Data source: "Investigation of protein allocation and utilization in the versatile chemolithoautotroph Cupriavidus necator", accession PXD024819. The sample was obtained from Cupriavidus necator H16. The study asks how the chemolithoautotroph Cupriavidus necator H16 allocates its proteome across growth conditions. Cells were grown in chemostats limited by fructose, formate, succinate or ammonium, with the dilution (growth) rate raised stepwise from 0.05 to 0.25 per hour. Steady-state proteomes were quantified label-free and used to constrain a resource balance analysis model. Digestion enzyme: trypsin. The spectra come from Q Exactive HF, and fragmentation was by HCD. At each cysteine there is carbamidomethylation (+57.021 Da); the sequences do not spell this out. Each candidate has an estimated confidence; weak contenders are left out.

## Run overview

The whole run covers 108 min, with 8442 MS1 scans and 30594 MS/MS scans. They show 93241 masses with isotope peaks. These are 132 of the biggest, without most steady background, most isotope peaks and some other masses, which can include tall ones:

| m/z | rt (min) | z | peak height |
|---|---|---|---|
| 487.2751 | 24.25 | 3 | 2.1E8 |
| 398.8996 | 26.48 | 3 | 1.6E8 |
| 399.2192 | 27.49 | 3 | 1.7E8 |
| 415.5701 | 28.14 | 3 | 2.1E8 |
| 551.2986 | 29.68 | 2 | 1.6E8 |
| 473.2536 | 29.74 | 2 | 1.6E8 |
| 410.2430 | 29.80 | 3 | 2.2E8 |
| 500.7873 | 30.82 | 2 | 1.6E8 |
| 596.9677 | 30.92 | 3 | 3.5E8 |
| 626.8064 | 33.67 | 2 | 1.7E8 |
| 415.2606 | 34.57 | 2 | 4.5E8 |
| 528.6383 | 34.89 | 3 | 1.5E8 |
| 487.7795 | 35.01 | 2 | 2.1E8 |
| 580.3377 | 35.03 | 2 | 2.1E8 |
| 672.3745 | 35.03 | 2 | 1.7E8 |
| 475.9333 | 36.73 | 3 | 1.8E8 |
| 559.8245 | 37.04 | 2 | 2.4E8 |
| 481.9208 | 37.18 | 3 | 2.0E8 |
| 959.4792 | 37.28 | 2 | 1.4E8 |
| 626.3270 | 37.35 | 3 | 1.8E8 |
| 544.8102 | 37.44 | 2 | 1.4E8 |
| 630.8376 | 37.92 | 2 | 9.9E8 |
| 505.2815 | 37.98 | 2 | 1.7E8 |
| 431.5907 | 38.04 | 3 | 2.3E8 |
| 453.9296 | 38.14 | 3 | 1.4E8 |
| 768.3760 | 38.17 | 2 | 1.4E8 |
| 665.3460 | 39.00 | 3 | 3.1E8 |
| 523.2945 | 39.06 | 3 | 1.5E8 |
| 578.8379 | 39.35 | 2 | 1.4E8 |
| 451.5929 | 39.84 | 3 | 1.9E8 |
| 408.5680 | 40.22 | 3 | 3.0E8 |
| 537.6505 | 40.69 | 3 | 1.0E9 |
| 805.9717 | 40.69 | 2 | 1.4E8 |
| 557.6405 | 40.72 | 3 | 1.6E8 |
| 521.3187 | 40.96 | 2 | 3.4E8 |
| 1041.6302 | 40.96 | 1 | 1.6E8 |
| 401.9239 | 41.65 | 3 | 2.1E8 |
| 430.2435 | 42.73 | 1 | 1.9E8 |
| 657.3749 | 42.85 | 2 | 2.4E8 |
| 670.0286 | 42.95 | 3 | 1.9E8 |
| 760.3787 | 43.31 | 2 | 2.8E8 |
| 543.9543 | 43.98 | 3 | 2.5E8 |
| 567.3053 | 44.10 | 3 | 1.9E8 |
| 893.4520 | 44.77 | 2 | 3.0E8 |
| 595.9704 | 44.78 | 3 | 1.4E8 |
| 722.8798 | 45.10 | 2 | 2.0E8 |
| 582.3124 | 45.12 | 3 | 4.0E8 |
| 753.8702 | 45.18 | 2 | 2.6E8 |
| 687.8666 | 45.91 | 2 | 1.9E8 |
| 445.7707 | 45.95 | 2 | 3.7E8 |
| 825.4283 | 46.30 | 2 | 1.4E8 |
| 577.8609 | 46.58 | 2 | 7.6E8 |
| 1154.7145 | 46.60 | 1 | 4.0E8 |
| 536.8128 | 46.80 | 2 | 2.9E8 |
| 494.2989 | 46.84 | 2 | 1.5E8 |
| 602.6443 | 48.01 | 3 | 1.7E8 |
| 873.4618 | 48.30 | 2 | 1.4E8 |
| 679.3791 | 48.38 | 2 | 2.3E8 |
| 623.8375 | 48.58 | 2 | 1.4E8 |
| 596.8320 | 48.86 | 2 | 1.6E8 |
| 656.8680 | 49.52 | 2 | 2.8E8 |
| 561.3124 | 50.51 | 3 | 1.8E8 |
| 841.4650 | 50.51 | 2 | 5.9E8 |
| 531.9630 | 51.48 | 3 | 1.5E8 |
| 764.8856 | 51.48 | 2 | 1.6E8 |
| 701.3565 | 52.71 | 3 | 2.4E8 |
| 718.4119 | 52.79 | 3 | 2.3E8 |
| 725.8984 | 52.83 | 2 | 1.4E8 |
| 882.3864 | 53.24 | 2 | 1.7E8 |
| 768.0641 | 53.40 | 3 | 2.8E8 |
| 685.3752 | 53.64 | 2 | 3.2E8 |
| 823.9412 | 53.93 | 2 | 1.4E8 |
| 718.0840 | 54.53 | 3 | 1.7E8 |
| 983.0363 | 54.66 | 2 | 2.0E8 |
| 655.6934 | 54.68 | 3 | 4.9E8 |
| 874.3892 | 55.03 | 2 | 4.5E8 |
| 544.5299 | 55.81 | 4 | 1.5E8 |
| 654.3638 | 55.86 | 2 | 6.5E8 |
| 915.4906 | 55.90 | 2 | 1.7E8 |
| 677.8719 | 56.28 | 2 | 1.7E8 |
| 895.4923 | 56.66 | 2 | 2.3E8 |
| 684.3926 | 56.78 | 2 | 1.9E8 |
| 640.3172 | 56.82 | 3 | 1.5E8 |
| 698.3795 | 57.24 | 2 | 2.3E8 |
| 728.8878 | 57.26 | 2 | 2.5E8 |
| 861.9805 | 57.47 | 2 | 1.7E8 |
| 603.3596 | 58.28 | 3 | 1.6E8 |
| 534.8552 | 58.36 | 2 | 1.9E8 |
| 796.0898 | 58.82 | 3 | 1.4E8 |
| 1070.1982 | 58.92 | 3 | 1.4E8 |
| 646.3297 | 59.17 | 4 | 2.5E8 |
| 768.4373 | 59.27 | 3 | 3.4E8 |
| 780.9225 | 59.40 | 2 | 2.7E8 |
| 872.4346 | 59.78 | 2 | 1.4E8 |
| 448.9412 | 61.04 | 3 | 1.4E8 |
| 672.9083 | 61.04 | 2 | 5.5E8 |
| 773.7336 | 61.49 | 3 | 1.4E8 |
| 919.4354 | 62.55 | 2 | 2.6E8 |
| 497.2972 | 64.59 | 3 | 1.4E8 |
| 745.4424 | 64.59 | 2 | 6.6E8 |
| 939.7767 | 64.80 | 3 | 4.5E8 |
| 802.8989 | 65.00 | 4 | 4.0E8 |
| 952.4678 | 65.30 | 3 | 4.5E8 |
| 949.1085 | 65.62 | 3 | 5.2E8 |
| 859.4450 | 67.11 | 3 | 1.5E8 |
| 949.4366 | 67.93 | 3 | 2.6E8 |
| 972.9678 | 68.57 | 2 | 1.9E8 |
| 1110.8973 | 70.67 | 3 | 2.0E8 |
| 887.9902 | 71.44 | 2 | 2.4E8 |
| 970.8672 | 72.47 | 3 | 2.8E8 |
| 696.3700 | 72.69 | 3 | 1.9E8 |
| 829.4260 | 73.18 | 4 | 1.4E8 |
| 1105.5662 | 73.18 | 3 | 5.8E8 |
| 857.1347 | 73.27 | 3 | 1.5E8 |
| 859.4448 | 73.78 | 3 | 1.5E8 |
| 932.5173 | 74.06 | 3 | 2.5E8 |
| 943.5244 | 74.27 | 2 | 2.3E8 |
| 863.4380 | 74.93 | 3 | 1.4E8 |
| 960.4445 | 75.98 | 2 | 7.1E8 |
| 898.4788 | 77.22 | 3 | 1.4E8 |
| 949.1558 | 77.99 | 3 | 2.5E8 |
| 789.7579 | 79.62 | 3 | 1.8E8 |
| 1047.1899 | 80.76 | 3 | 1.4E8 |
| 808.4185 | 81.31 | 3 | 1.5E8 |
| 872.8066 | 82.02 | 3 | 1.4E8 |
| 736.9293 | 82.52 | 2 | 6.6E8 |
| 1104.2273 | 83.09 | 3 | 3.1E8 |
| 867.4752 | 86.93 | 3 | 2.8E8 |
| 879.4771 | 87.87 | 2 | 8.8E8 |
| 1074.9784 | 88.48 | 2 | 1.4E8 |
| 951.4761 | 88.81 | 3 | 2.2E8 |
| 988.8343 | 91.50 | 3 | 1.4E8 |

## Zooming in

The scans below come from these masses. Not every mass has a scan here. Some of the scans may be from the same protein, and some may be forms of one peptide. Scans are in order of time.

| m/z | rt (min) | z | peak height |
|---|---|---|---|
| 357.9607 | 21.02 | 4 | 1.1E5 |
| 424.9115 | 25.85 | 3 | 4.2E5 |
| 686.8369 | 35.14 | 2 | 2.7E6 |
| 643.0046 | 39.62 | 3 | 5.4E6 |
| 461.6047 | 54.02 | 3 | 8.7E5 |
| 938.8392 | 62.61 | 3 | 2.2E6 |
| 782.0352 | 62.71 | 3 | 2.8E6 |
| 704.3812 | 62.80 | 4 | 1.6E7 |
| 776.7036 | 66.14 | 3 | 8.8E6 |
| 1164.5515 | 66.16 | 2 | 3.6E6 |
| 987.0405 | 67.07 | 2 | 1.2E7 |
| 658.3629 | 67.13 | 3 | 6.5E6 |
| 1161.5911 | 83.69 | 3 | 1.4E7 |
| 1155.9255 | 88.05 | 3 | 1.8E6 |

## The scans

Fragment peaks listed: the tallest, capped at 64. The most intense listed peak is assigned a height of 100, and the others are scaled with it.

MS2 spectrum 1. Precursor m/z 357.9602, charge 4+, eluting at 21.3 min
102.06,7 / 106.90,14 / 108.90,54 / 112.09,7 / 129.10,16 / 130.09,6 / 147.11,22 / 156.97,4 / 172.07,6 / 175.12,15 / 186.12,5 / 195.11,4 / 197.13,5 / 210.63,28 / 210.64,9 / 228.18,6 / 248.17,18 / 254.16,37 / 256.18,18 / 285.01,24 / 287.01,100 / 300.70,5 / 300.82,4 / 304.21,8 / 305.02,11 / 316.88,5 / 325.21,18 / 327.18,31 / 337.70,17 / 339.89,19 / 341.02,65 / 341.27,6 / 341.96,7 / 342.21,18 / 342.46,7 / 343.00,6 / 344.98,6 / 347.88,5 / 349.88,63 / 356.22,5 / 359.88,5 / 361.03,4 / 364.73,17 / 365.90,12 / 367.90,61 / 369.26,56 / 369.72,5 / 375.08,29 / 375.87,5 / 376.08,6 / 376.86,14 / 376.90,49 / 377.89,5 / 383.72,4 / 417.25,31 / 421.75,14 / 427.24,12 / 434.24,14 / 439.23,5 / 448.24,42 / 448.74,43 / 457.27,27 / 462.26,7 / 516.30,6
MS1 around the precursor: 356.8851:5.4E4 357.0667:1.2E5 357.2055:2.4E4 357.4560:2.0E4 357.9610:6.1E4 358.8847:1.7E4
Interpreted peaks: imm. R-17 at 112.09, y3^3+ at 130.09, y1 at 175.12, a2 at 228.18, b2 at 256.18, y5^2+ at 300.70, a3 at 341.27, precursor-64^4+ at 341.96, y6-17^2+ at 356.22, y6^2+ at 364.73, b3 at 369.26, y7^2+ at 421.75, y8^2+ at 457.27, b4 at 516.30
Candidates:
  RVLM(ox)ANQLVGRR (firm, 99%)

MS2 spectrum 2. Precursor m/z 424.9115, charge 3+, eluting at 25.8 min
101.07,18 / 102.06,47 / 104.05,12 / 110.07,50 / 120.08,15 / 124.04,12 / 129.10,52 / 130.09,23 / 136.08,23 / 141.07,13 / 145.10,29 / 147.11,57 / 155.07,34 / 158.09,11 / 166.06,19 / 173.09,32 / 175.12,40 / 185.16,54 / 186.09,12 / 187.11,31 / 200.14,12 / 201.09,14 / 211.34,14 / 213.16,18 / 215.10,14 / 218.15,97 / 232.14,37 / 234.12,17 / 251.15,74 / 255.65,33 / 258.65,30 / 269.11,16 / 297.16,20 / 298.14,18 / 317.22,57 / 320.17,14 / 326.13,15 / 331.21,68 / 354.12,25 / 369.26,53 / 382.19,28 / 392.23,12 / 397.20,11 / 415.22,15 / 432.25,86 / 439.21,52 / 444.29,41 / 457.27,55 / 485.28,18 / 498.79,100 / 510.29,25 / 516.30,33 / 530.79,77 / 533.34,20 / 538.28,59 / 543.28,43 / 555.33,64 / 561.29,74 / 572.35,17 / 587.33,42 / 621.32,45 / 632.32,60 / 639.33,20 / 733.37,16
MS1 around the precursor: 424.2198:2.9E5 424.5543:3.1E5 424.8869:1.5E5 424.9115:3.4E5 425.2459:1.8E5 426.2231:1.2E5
Against scan 1, the neutral mass is about 156.10 Da lighter. Shared peaks include that scan's b3, b4 and y1.
Interpreted peaks: imm. Q at 101.07, imm. M at 104.05, b2-17^2+ at 120.08, y1-17 at 158.09, y1 at 175.12, y2 at 232.14, b4^2+ at 258.65, y3 at 331.21, b3 at 369.26, b7^2+ at 415.22, y4 at 444.29, b4 at 516.30, y5-17 at 555.33, y5 at 572.35, b5 at 587.33
Candidates:
  RVLM(ox)ANQLVGR (firm, 99%)

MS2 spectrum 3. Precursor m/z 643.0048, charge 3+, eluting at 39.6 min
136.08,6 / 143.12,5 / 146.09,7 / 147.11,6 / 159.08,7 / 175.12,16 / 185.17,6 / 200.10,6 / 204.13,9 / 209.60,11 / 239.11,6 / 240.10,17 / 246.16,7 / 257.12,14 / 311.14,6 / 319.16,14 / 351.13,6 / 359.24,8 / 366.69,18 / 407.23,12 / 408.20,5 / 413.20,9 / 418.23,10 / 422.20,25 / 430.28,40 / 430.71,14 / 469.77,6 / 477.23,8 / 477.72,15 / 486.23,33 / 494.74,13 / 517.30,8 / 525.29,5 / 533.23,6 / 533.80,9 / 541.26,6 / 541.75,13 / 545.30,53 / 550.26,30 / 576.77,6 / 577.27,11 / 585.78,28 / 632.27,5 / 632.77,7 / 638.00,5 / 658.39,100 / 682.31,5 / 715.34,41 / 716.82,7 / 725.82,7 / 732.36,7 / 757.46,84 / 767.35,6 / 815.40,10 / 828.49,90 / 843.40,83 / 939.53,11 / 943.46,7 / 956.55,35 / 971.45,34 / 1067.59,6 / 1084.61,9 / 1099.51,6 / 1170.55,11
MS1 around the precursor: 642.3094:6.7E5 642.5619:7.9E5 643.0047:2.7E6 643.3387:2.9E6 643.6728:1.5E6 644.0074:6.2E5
Interpreted peaks: b2 at 159.08, y1 at 175.12, int(AQ) at 200.10, y2 at 246.16, int(QQ) at 257.12, y3 at 359.24, b8-18^2+ at 413.20, b8^2+ at 422.20, y4 at 430.28, y9-18^2+ at 469.77, b9-18^2+ at 477.23, b9-17^2+ at 477.72, b9^2+ at 486.23, y10-18^2+ at 533.80, b10-18^2+ at 541.26, b10-17^2+ at 541.75, y5 at 545.30, b10^2+ at 550.26, b11-18^2+ at 576.77, b11-17^2+ at 577.27, b11^2+ at 585.78, y6 at 658.39, b7 at 715.34, y7 at 757.46, a8 at 815.40, y8 at 828.49, b8 at 843.40, y9-17 at 939.53, a9 at 943.46, y9 at 956.55, b9 at 971.45, y10-17 at 1067.59, y10 at 1084.61, b10 at 1099.51, b11 at 1170.55
Candidates:
  TGVRDDAQQQAVLDALAR (firm, 99%)

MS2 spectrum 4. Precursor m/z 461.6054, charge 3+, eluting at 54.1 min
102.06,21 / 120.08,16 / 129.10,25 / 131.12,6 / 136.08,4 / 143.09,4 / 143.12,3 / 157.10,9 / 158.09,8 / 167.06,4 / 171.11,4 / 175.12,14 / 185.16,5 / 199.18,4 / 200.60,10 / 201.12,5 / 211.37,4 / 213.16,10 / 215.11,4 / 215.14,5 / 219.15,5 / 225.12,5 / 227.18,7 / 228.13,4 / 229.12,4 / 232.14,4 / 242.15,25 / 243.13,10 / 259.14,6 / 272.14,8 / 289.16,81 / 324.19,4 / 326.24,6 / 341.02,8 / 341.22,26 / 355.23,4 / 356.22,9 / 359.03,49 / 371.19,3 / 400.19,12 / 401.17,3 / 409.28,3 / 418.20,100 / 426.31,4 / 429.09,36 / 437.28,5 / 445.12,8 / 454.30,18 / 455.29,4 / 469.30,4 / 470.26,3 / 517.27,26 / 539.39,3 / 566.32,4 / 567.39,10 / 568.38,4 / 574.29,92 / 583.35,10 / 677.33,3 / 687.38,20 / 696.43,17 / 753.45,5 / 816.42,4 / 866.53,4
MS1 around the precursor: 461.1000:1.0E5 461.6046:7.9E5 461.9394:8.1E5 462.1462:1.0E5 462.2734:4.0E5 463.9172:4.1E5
Interpreted peaks: imm. E at 102.06, int(GV-28) at 129.10, int(LG-28) at 143.12, int(GV) at 157.10, y1-17 at 158.09, int(LG) at 171.11, y1 at 175.12, int(VL-28) at 185.16, int(LL-28) at 199.18, y4-18^2+ at 200.60, int(VE-28) at 201.12, int(VL) at 213.16, y2-17 at 215.11, int(LE-28) at 215.14, b2-17 at 225.12, int(LL) at 227.18, int(QV) at 228.13, int(VE) at 229.12, y2 at 232.14, b2 at 242.15, int(LE) at 243.13, y5^2+ at 259.14, y3-17 at 272.14, y3 at 289.16, b3-17 at 324.19, int(VLL) at 326.24, b3 at 341.22, int(LLE) at 356.22, y4-18 at 400.19, y4-17 at 401.17, y4 at 418.20, a4 at 426.31, b4-17 at 437.28, b4 at 454.30, int(VLLE) at 455.29, int(LLEL) at 469.30, y5 at 517.27, a5 at 539.39, b5 at 567.39, y6 at 574.29, y7 at 687.38, b6 at 696.43, y8 at 816.42, b8 at 866.53
Candidates:
  LQVLLELGVEGGR (firm, 99%)

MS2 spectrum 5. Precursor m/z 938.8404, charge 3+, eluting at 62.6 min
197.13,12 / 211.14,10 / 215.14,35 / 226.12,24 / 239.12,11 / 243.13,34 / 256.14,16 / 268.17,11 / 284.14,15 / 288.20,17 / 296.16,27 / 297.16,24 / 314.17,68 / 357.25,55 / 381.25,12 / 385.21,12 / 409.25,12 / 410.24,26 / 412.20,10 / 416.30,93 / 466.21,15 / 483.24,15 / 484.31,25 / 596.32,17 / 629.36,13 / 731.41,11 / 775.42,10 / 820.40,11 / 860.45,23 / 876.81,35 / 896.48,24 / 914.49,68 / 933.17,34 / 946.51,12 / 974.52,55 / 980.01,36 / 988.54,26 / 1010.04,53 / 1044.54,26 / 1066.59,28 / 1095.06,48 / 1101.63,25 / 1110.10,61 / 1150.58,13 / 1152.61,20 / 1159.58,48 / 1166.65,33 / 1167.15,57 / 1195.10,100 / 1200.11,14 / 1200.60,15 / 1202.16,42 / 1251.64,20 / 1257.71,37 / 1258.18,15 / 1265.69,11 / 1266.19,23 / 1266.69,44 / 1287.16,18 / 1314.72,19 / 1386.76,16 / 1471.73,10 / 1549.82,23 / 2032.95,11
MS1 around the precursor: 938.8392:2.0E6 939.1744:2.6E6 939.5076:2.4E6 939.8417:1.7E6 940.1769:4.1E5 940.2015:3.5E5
Interpreted peaks: int(EI-28) at 215.14, int(PQ) at 226.12, int(EI) at 243.13, a2 at 256.14, b2 at 284.14, int(PQA) at 297.16, int(PQAL) at 410.24, b3 at 412.20, y3 at 416.30, b4-17 at 466.21, b4 at 483.24, b5 at 596.32, y11^2+ at 629.36, y6 at 731.41, y13^2+ at 775.42, y7 at 860.45, y24^3+ at 876.81, y15^2+ at 896.48, precursor-17^3+ at 933.17, y17^2+ at 974.52, y8 at 988.54, y18^2+ at 1010.04, y19^2+ at 1066.59, y9 at 1101.63, y20^2+ at 1110.10, b11 at 1152.61, y21^2+ at 1166.65, y21^2+ isotope at 1167.15, b22^2+ at 1200.11, y22^2+ at 1202.16, y11 at 1257.71, b12 at 1265.69, y23^2+ at 1266.19, y23^2+ isotope at 1266.69, y24^2+ at 1314.72, y12 at 1386.76, y13 at 1549.82
Candidates:
  WPQALSLAGVEIYEGVLKEEADIRK (firm, 99%)

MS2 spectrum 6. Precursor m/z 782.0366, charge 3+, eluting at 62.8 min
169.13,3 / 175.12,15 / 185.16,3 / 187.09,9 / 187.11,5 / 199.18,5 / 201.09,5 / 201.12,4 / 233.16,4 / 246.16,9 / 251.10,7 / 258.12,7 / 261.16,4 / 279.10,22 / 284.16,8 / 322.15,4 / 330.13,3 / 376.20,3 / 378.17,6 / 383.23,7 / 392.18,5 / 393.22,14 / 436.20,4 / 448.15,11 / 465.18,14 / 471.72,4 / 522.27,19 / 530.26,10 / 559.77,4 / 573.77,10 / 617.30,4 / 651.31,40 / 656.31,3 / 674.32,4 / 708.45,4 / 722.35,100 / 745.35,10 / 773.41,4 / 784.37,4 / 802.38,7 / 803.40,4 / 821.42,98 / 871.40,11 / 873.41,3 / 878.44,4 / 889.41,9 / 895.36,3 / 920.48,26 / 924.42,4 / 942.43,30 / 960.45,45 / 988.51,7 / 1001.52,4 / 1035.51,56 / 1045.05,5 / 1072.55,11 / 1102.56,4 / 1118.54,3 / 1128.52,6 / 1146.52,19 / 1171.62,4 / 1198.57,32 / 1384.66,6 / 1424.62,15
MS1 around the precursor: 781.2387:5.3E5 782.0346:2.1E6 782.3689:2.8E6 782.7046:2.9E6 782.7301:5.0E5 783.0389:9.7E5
Interpreted peaks: y1 at 175.12, int(AE) at 201.09, y2 at 246.16, int(YD-28) at 251.10, int(AW) at 258.12, int(YD) at 279.10, b3 at 284.16, int(AEE) at 330.13, y3-17 at 376.20, int(YDV) at 378.17, b4 at 383.23, y3 at 393.22, int(WYD) at 465.18, y4 at 522.27, b5 at 530.26, b6 at 617.30, y5 at 651.31, b7-18 at 656.31, b7 at 674.32, y6 at 722.35, b8 at 745.35, b9-18 at 784.37, b9 at 802.38, y7 at 821.42, b10-18 at 871.40, b10 at 889.41, y8 at 920.48, b11-18 at 942.43, b11 at 960.45, y9 at 1035.51, a12 at 1118.54, b12-18 at 1128.52, b12 at 1146.52, y10 at 1198.57, y11 at 1384.66, b14 at 1424.62
Candidates:
  SPVVM(ox)SGAGSAWYDVVAEEFAR (firm, 98%)

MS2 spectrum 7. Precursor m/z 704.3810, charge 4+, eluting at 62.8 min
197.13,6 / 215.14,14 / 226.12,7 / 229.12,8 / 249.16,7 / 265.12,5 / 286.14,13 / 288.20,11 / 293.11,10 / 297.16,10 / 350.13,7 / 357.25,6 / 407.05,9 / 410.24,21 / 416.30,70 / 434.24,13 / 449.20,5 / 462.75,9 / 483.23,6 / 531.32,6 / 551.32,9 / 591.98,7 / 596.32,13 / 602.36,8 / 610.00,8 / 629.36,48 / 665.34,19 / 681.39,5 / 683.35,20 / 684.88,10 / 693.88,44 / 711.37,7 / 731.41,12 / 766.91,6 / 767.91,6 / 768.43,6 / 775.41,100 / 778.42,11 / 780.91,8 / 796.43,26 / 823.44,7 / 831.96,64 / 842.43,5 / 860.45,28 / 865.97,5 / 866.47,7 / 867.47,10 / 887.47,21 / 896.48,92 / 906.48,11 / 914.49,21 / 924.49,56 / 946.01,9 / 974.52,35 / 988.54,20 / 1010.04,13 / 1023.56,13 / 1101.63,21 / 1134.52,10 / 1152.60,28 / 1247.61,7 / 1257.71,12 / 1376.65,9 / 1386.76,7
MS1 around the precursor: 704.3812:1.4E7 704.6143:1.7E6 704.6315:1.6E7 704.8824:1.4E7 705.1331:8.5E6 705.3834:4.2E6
Interpreted peaks: int(VE) at 229.12, int(YE-28) at 265.12, int(GVE) at 286.14, int(YE) at 293.11, int(YEG) at 350.13, y3 at 416.30, int(YEGV) at 449.20, b4 at 483.23, y4 at 531.32, y9^2+ at 551.32, b5 at 596.32, y5 at 602.36, y11^2+ at 629.36, b6-18 at 665.34, b6 at 683.35, y12-18^2+ at 684.88, y12^2+ at 693.88, y6 at 731.41, a7 at 768.43, y13^2+ at 775.41, b7-18 at 778.42, b7 at 796.43, y14-17^2+ at 823.44, y14^2+ at 831.96, y7-18 at 842.43, y7 at 860.45, b8 at 867.47, y15-18^2+ at 887.47, y15^2+ at 896.48, y24^3+ at 906.48, b9 at 924.49, y16^2+ at 946.01, y17^2+ at 974.52, y8 at 988.54, y18^2+ at 1010.04, b10 at 1023.56, y9 at 1101.63, b11 at 1152.60, y11 at 1257.71, y12 at 1386.76
Candidates:
  PWQALSLAGVEIYEGVLKEEADIRK (tentative, 60%)
  WPQALSLAGVEIYEGVLKEEADIRK (speculative, 15%)
The order of two neighbouring residues is in doubt.

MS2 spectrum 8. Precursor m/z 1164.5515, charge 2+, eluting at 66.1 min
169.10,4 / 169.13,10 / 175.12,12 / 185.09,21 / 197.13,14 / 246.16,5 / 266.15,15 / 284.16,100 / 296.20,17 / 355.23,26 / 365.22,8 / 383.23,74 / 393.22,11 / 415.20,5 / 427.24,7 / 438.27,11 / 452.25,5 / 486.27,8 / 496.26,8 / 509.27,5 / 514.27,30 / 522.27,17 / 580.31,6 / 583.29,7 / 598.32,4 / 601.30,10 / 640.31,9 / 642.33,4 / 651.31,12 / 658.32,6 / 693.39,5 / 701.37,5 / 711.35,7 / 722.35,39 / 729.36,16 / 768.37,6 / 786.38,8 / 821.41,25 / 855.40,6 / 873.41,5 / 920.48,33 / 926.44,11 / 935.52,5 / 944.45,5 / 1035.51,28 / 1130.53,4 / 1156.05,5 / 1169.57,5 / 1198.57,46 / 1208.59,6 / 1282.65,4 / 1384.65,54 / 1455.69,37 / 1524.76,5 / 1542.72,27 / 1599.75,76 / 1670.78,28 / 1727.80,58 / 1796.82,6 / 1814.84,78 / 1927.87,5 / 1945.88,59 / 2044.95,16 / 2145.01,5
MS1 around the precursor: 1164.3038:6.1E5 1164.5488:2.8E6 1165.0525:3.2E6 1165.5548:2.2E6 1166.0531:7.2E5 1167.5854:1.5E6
Against scan 6, this peptide measures about 16.00 Da lighter. Recurring here: scan 6's y4, y5, y6, y7, y8, y9, y10 and y11. Moved by the same mass: that scan's b5 to 514.27, b6 to 601.30, b7 to 658.32, b8 to 729.36, b9 to 786.38.
Interpreted peaks: int(PV-28) at 169.13, y1 at 175.12, b2 at 185.09, int(PV) at 197.13, y2 at 246.16, b3-18 at 266.15, b3 at 284.16, int(PVV) at 296.20, a4 at 355.23, b4-18 at 365.22, b4 at 383.23, y3 at 393.22, int(PVVM) at 427.24, a5 at 486.27, b5-18 at 496.26, b5 at 514.27, y4 at 522.27, b6-18 at 583.29, b6 at 601.30, b7-18 at 640.31, y5 at 651.31, b7 at 658.32, a8 at 701.37, b8-18 at 711.35, y6 at 722.35, b8 at 729.36, b9-18 at 768.37, b9 at 786.38, y7 at 821.41, b10-18 at 855.40, b10 at 873.41, y8 at 920.48, b11-18 at 926.44, b11 at 944.45, y9 at 1035.51, b12 at 1130.53, precursor-17^2+ at 1156.05, y10 at 1198.57, y11 at 1384.65, y12 at 1455.69, y13 at 1542.72, y14 at 1599.75, y15 at 1670.78, y16 at 1727.80, y17-18 at 1796.82, y17 at 1814.84, y18-18 at 1927.87, y18 at 1945.88, y19 at 2044.95
Candidates:
  SPVVMSGAGSAWYDVVAEEFAR (firm, 99%)

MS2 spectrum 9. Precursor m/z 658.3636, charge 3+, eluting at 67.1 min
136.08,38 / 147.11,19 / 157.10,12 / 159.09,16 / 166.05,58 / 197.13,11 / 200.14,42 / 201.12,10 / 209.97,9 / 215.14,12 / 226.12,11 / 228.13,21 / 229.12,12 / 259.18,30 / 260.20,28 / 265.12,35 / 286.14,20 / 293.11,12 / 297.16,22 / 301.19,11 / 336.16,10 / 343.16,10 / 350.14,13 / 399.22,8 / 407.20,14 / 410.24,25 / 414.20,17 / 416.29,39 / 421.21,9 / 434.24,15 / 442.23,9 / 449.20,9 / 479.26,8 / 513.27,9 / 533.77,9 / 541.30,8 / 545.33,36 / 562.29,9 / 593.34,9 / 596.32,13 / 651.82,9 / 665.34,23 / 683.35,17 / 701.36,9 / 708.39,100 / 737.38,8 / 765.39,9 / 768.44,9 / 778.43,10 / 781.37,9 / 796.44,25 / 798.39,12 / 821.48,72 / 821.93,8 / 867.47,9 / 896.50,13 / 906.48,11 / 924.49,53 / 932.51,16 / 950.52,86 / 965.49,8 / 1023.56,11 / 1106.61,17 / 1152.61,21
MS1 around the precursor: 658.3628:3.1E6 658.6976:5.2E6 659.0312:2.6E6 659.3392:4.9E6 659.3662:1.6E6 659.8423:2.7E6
Against scan 5, the neutral mass is about 841.43 Da lighter. Shared peaks include that scan's b5 and b11. Moved by the same mass: scan 5's y8 to 147.11 (y1 here), y9 to 260.20 (y2 here), y11 to 416.29 (y4 here), y12 to 545.33 (y5 here), y13 to 708.39 (y6 here).
Interpreted peaks: imm. Y at 136.08, y1 at 147.11, int(GV) at 157.10, imm. W at 159.09, int(LS) at 201.12, int(PQ) at 226.12, int(VE) at 229.12, y2 at 260.20, int(GVE) at 286.14, int(YE) at 293.11, int(PQA) at 297.16, int(YEG) at 350.14, int(GVEI) at 399.22, int(PQAL) at 410.24, y4 at 416.29, int(YEGV) at 449.20, y5 at 545.33, b5 at 596.32, b6-18 at 665.34, b6 at 683.35, y6 at 708.39, a7 at 768.44, b7-18 at 778.43, b7 at 796.44, y7 at 821.48, b8 at 867.47, a9 at 896.50, b9-18 at 906.48, b9 at 924.49, y8-18 at 932.51, y8 at 950.52, b10 at 1023.56, y10 at 1106.61, b11 at 1152.61
Candidates:
  WPQALSLAGVEIYEGVLK (good, 90%)
  PWQALSLAGVEIYEGVLK (speculative, 10%)
The order of two neighbouring residues is in doubt.
Another precursor seems to contribute: NIDAVVDAIAAVM(ox), 2+, precursor 659.34. Ions: y1 at 166.05, b2 at 228.13, y2 at 265.12, y3 at 336.16, b3 at 343.16, y4 at 407.20, b4 at 414.20, b5 at 513.27

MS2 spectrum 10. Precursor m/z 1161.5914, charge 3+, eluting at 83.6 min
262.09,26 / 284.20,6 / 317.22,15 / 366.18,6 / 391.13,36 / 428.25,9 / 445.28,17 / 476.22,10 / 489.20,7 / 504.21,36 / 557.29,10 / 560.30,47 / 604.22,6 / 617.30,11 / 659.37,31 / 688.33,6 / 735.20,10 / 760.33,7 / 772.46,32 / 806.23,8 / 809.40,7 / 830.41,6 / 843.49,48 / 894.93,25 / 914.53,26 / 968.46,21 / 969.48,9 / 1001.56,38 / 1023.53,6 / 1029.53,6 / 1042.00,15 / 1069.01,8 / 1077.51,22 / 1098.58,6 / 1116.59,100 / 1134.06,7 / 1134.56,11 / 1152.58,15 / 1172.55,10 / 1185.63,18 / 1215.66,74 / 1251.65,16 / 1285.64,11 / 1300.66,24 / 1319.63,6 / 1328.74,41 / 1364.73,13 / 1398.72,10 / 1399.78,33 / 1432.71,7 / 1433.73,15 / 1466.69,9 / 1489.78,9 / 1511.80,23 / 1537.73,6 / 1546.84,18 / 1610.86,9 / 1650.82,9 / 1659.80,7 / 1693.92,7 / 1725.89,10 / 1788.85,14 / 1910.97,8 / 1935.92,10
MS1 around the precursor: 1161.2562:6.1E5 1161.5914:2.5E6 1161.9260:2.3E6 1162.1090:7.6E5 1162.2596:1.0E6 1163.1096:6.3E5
Interpreted peaks: b2 at 262.09, int(ALV) at 284.20, y3 at 317.22, int(FFA) at 366.18, b3 at 391.13, y4-17 at 428.25, y4 at 445.28, a4 at 476.22, int(PDFE) at 489.20, b4 at 504.21, y5 at 560.30, b5 at 617.30, y6 at 659.37, b6 at 688.33, y7 at 772.46, b14^2+ at 830.41, y8 at 843.49, b15^2+ at 894.93, y9 at 914.53, b16^2+ at 968.46, y10 at 1001.56, b9 at 1029.53, b17^2+ at 1042.00, b18-17^2+ at 1069.01, b18^2+ at 1077.51, y11-18 at 1098.58, y11 at 1116.59, b19^2+ at 1134.06, b19^2+ isotope at 1134.56, b10 at 1185.63, y12 at 1215.66, b11 at 1300.66, y13 at 1328.74, y14 at 1399.78, y27^2+ at 1489.78, y15 at 1546.84, b14 at 1659.80, y16 at 1693.92, b15 at 1788.85, b16 at 1935.92
Candidates:
  NM(ox)EIIADLLRDPDFEFFALVDSAALVDQLGK selected as M+1 (firm, 99%)

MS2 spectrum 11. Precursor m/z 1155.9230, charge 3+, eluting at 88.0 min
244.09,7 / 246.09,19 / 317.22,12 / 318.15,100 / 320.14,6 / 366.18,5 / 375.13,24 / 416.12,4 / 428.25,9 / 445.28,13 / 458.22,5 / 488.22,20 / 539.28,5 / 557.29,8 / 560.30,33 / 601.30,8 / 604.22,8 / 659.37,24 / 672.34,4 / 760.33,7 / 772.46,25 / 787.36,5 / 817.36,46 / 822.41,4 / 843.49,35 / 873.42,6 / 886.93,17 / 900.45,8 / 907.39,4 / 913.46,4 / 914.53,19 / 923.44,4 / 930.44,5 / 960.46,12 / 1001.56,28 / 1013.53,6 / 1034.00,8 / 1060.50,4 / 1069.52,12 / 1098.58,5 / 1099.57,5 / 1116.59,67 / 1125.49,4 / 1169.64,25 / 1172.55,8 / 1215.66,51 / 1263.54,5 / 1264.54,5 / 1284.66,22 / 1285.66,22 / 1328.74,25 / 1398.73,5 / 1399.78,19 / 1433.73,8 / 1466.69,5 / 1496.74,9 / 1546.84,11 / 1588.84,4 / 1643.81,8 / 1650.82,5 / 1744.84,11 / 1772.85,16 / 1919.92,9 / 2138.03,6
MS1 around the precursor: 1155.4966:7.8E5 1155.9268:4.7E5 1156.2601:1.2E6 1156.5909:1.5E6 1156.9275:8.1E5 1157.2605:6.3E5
Interpreted peaks: int(DQ) at 244.09, b2 at 246.09, y3 at 317.22, int(FFA) at 366.18, b3 at 375.13, y4-17 at 428.25, y4 at 445.28, b4 at 488.22, y5 at 560.30, b5 at 601.30, y6 at 659.37, b6 at 672.34, y7 at 772.46, b7 at 787.36, b14^2+ at 822.41, y8 at 843.49, b15^2+ at 886.93, b8 at 900.45, y9 at 914.53, b16^2+ at 960.46, y10 at 1001.56, b9 at 1013.53, b17^2+ at 1034.00, b18^2+ at 1069.52, y11-18 at 1098.58, y11-17 at 1099.57, y11 at 1116.59, b10 at 1169.64, y12 at 1215.66, b11 at 1284.66, b11 isotope at 1285.66, y13 at 1328.74, y14 at 1399.78, b13 at 1496.74, y15 at 1546.84, b14 at 1643.81, b15 at 1772.85, b16 at 1919.92, b18 at 2138.03
Candidates:
  NMEIIADLLRDPDFEFFALVDSAALVDQLGK (firm, 99%)

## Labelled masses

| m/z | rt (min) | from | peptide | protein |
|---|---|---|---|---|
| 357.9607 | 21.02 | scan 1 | RVLM(ox)ANQLVGRR | Amino acid aldolase or racemase (Q0K1X3) |
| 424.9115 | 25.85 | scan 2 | RVLM(ox)ANQLVGR | Amino acid aldolase or racemase (Q0K1X3) |
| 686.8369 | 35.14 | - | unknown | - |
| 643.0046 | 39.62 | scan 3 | TGVRDDAQQQAVLDALAR | Amino acid aldolase or racemase (Q0K1X3) |
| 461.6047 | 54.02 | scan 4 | LQVLLELGVEGGR | Amino acid aldolase or racemase (Q0K1X3) |
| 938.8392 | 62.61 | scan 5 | WPQALSLAGVEIYEGVLKEEADIRK | Amino acid aldolase or racemase (Q0K1X3) |
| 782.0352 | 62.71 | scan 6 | SPVVM(ox)SGAGSAWYDVVAEEFAR | Amino acid aldolase or racemase (Q0K1X3) |
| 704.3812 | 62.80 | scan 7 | PWQALSLAGVEIYEGVLKEEADIRK (uncertain) | - |
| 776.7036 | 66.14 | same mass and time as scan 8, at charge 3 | SPVVMSGAGSAWYDVVAEEFAR | Amino acid aldolase or racemase (Q0K1X3) |
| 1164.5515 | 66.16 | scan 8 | SPVVMSGAGSAWYDVVAEEFAR | Amino acid aldolase or racemase (Q0K1X3) |
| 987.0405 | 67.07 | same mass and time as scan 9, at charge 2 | WPQALSLAGVEIYEGVLK | Amino acid aldolase or racemase (Q0K1X3) |
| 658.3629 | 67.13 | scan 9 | WPQALSLAGVEIYEGVLK | Amino acid aldolase or racemase (Q0K1X3) |
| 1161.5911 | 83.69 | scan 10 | NM(ox)EIIADLLRDPDFEFFALVDSAALVDQLGK selected as M+1 | Amino acid aldolase or racemase (Q0K1X3) |
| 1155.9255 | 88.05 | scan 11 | NMEIIADLLRDPDFEFFALVDSAALVDQLGK | Amino acid aldolase or racemase (Q0K1X3) |

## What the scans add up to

- Scans 1, 2, 3, 4, 5, 6, 8, 9, 10 and 11: 8 peptides of Amino acid aldolase or racemase (H16_B1211, Q0K1X3). These scans cover residues 114-156, 165-220 and 241-262 of its 422 residues.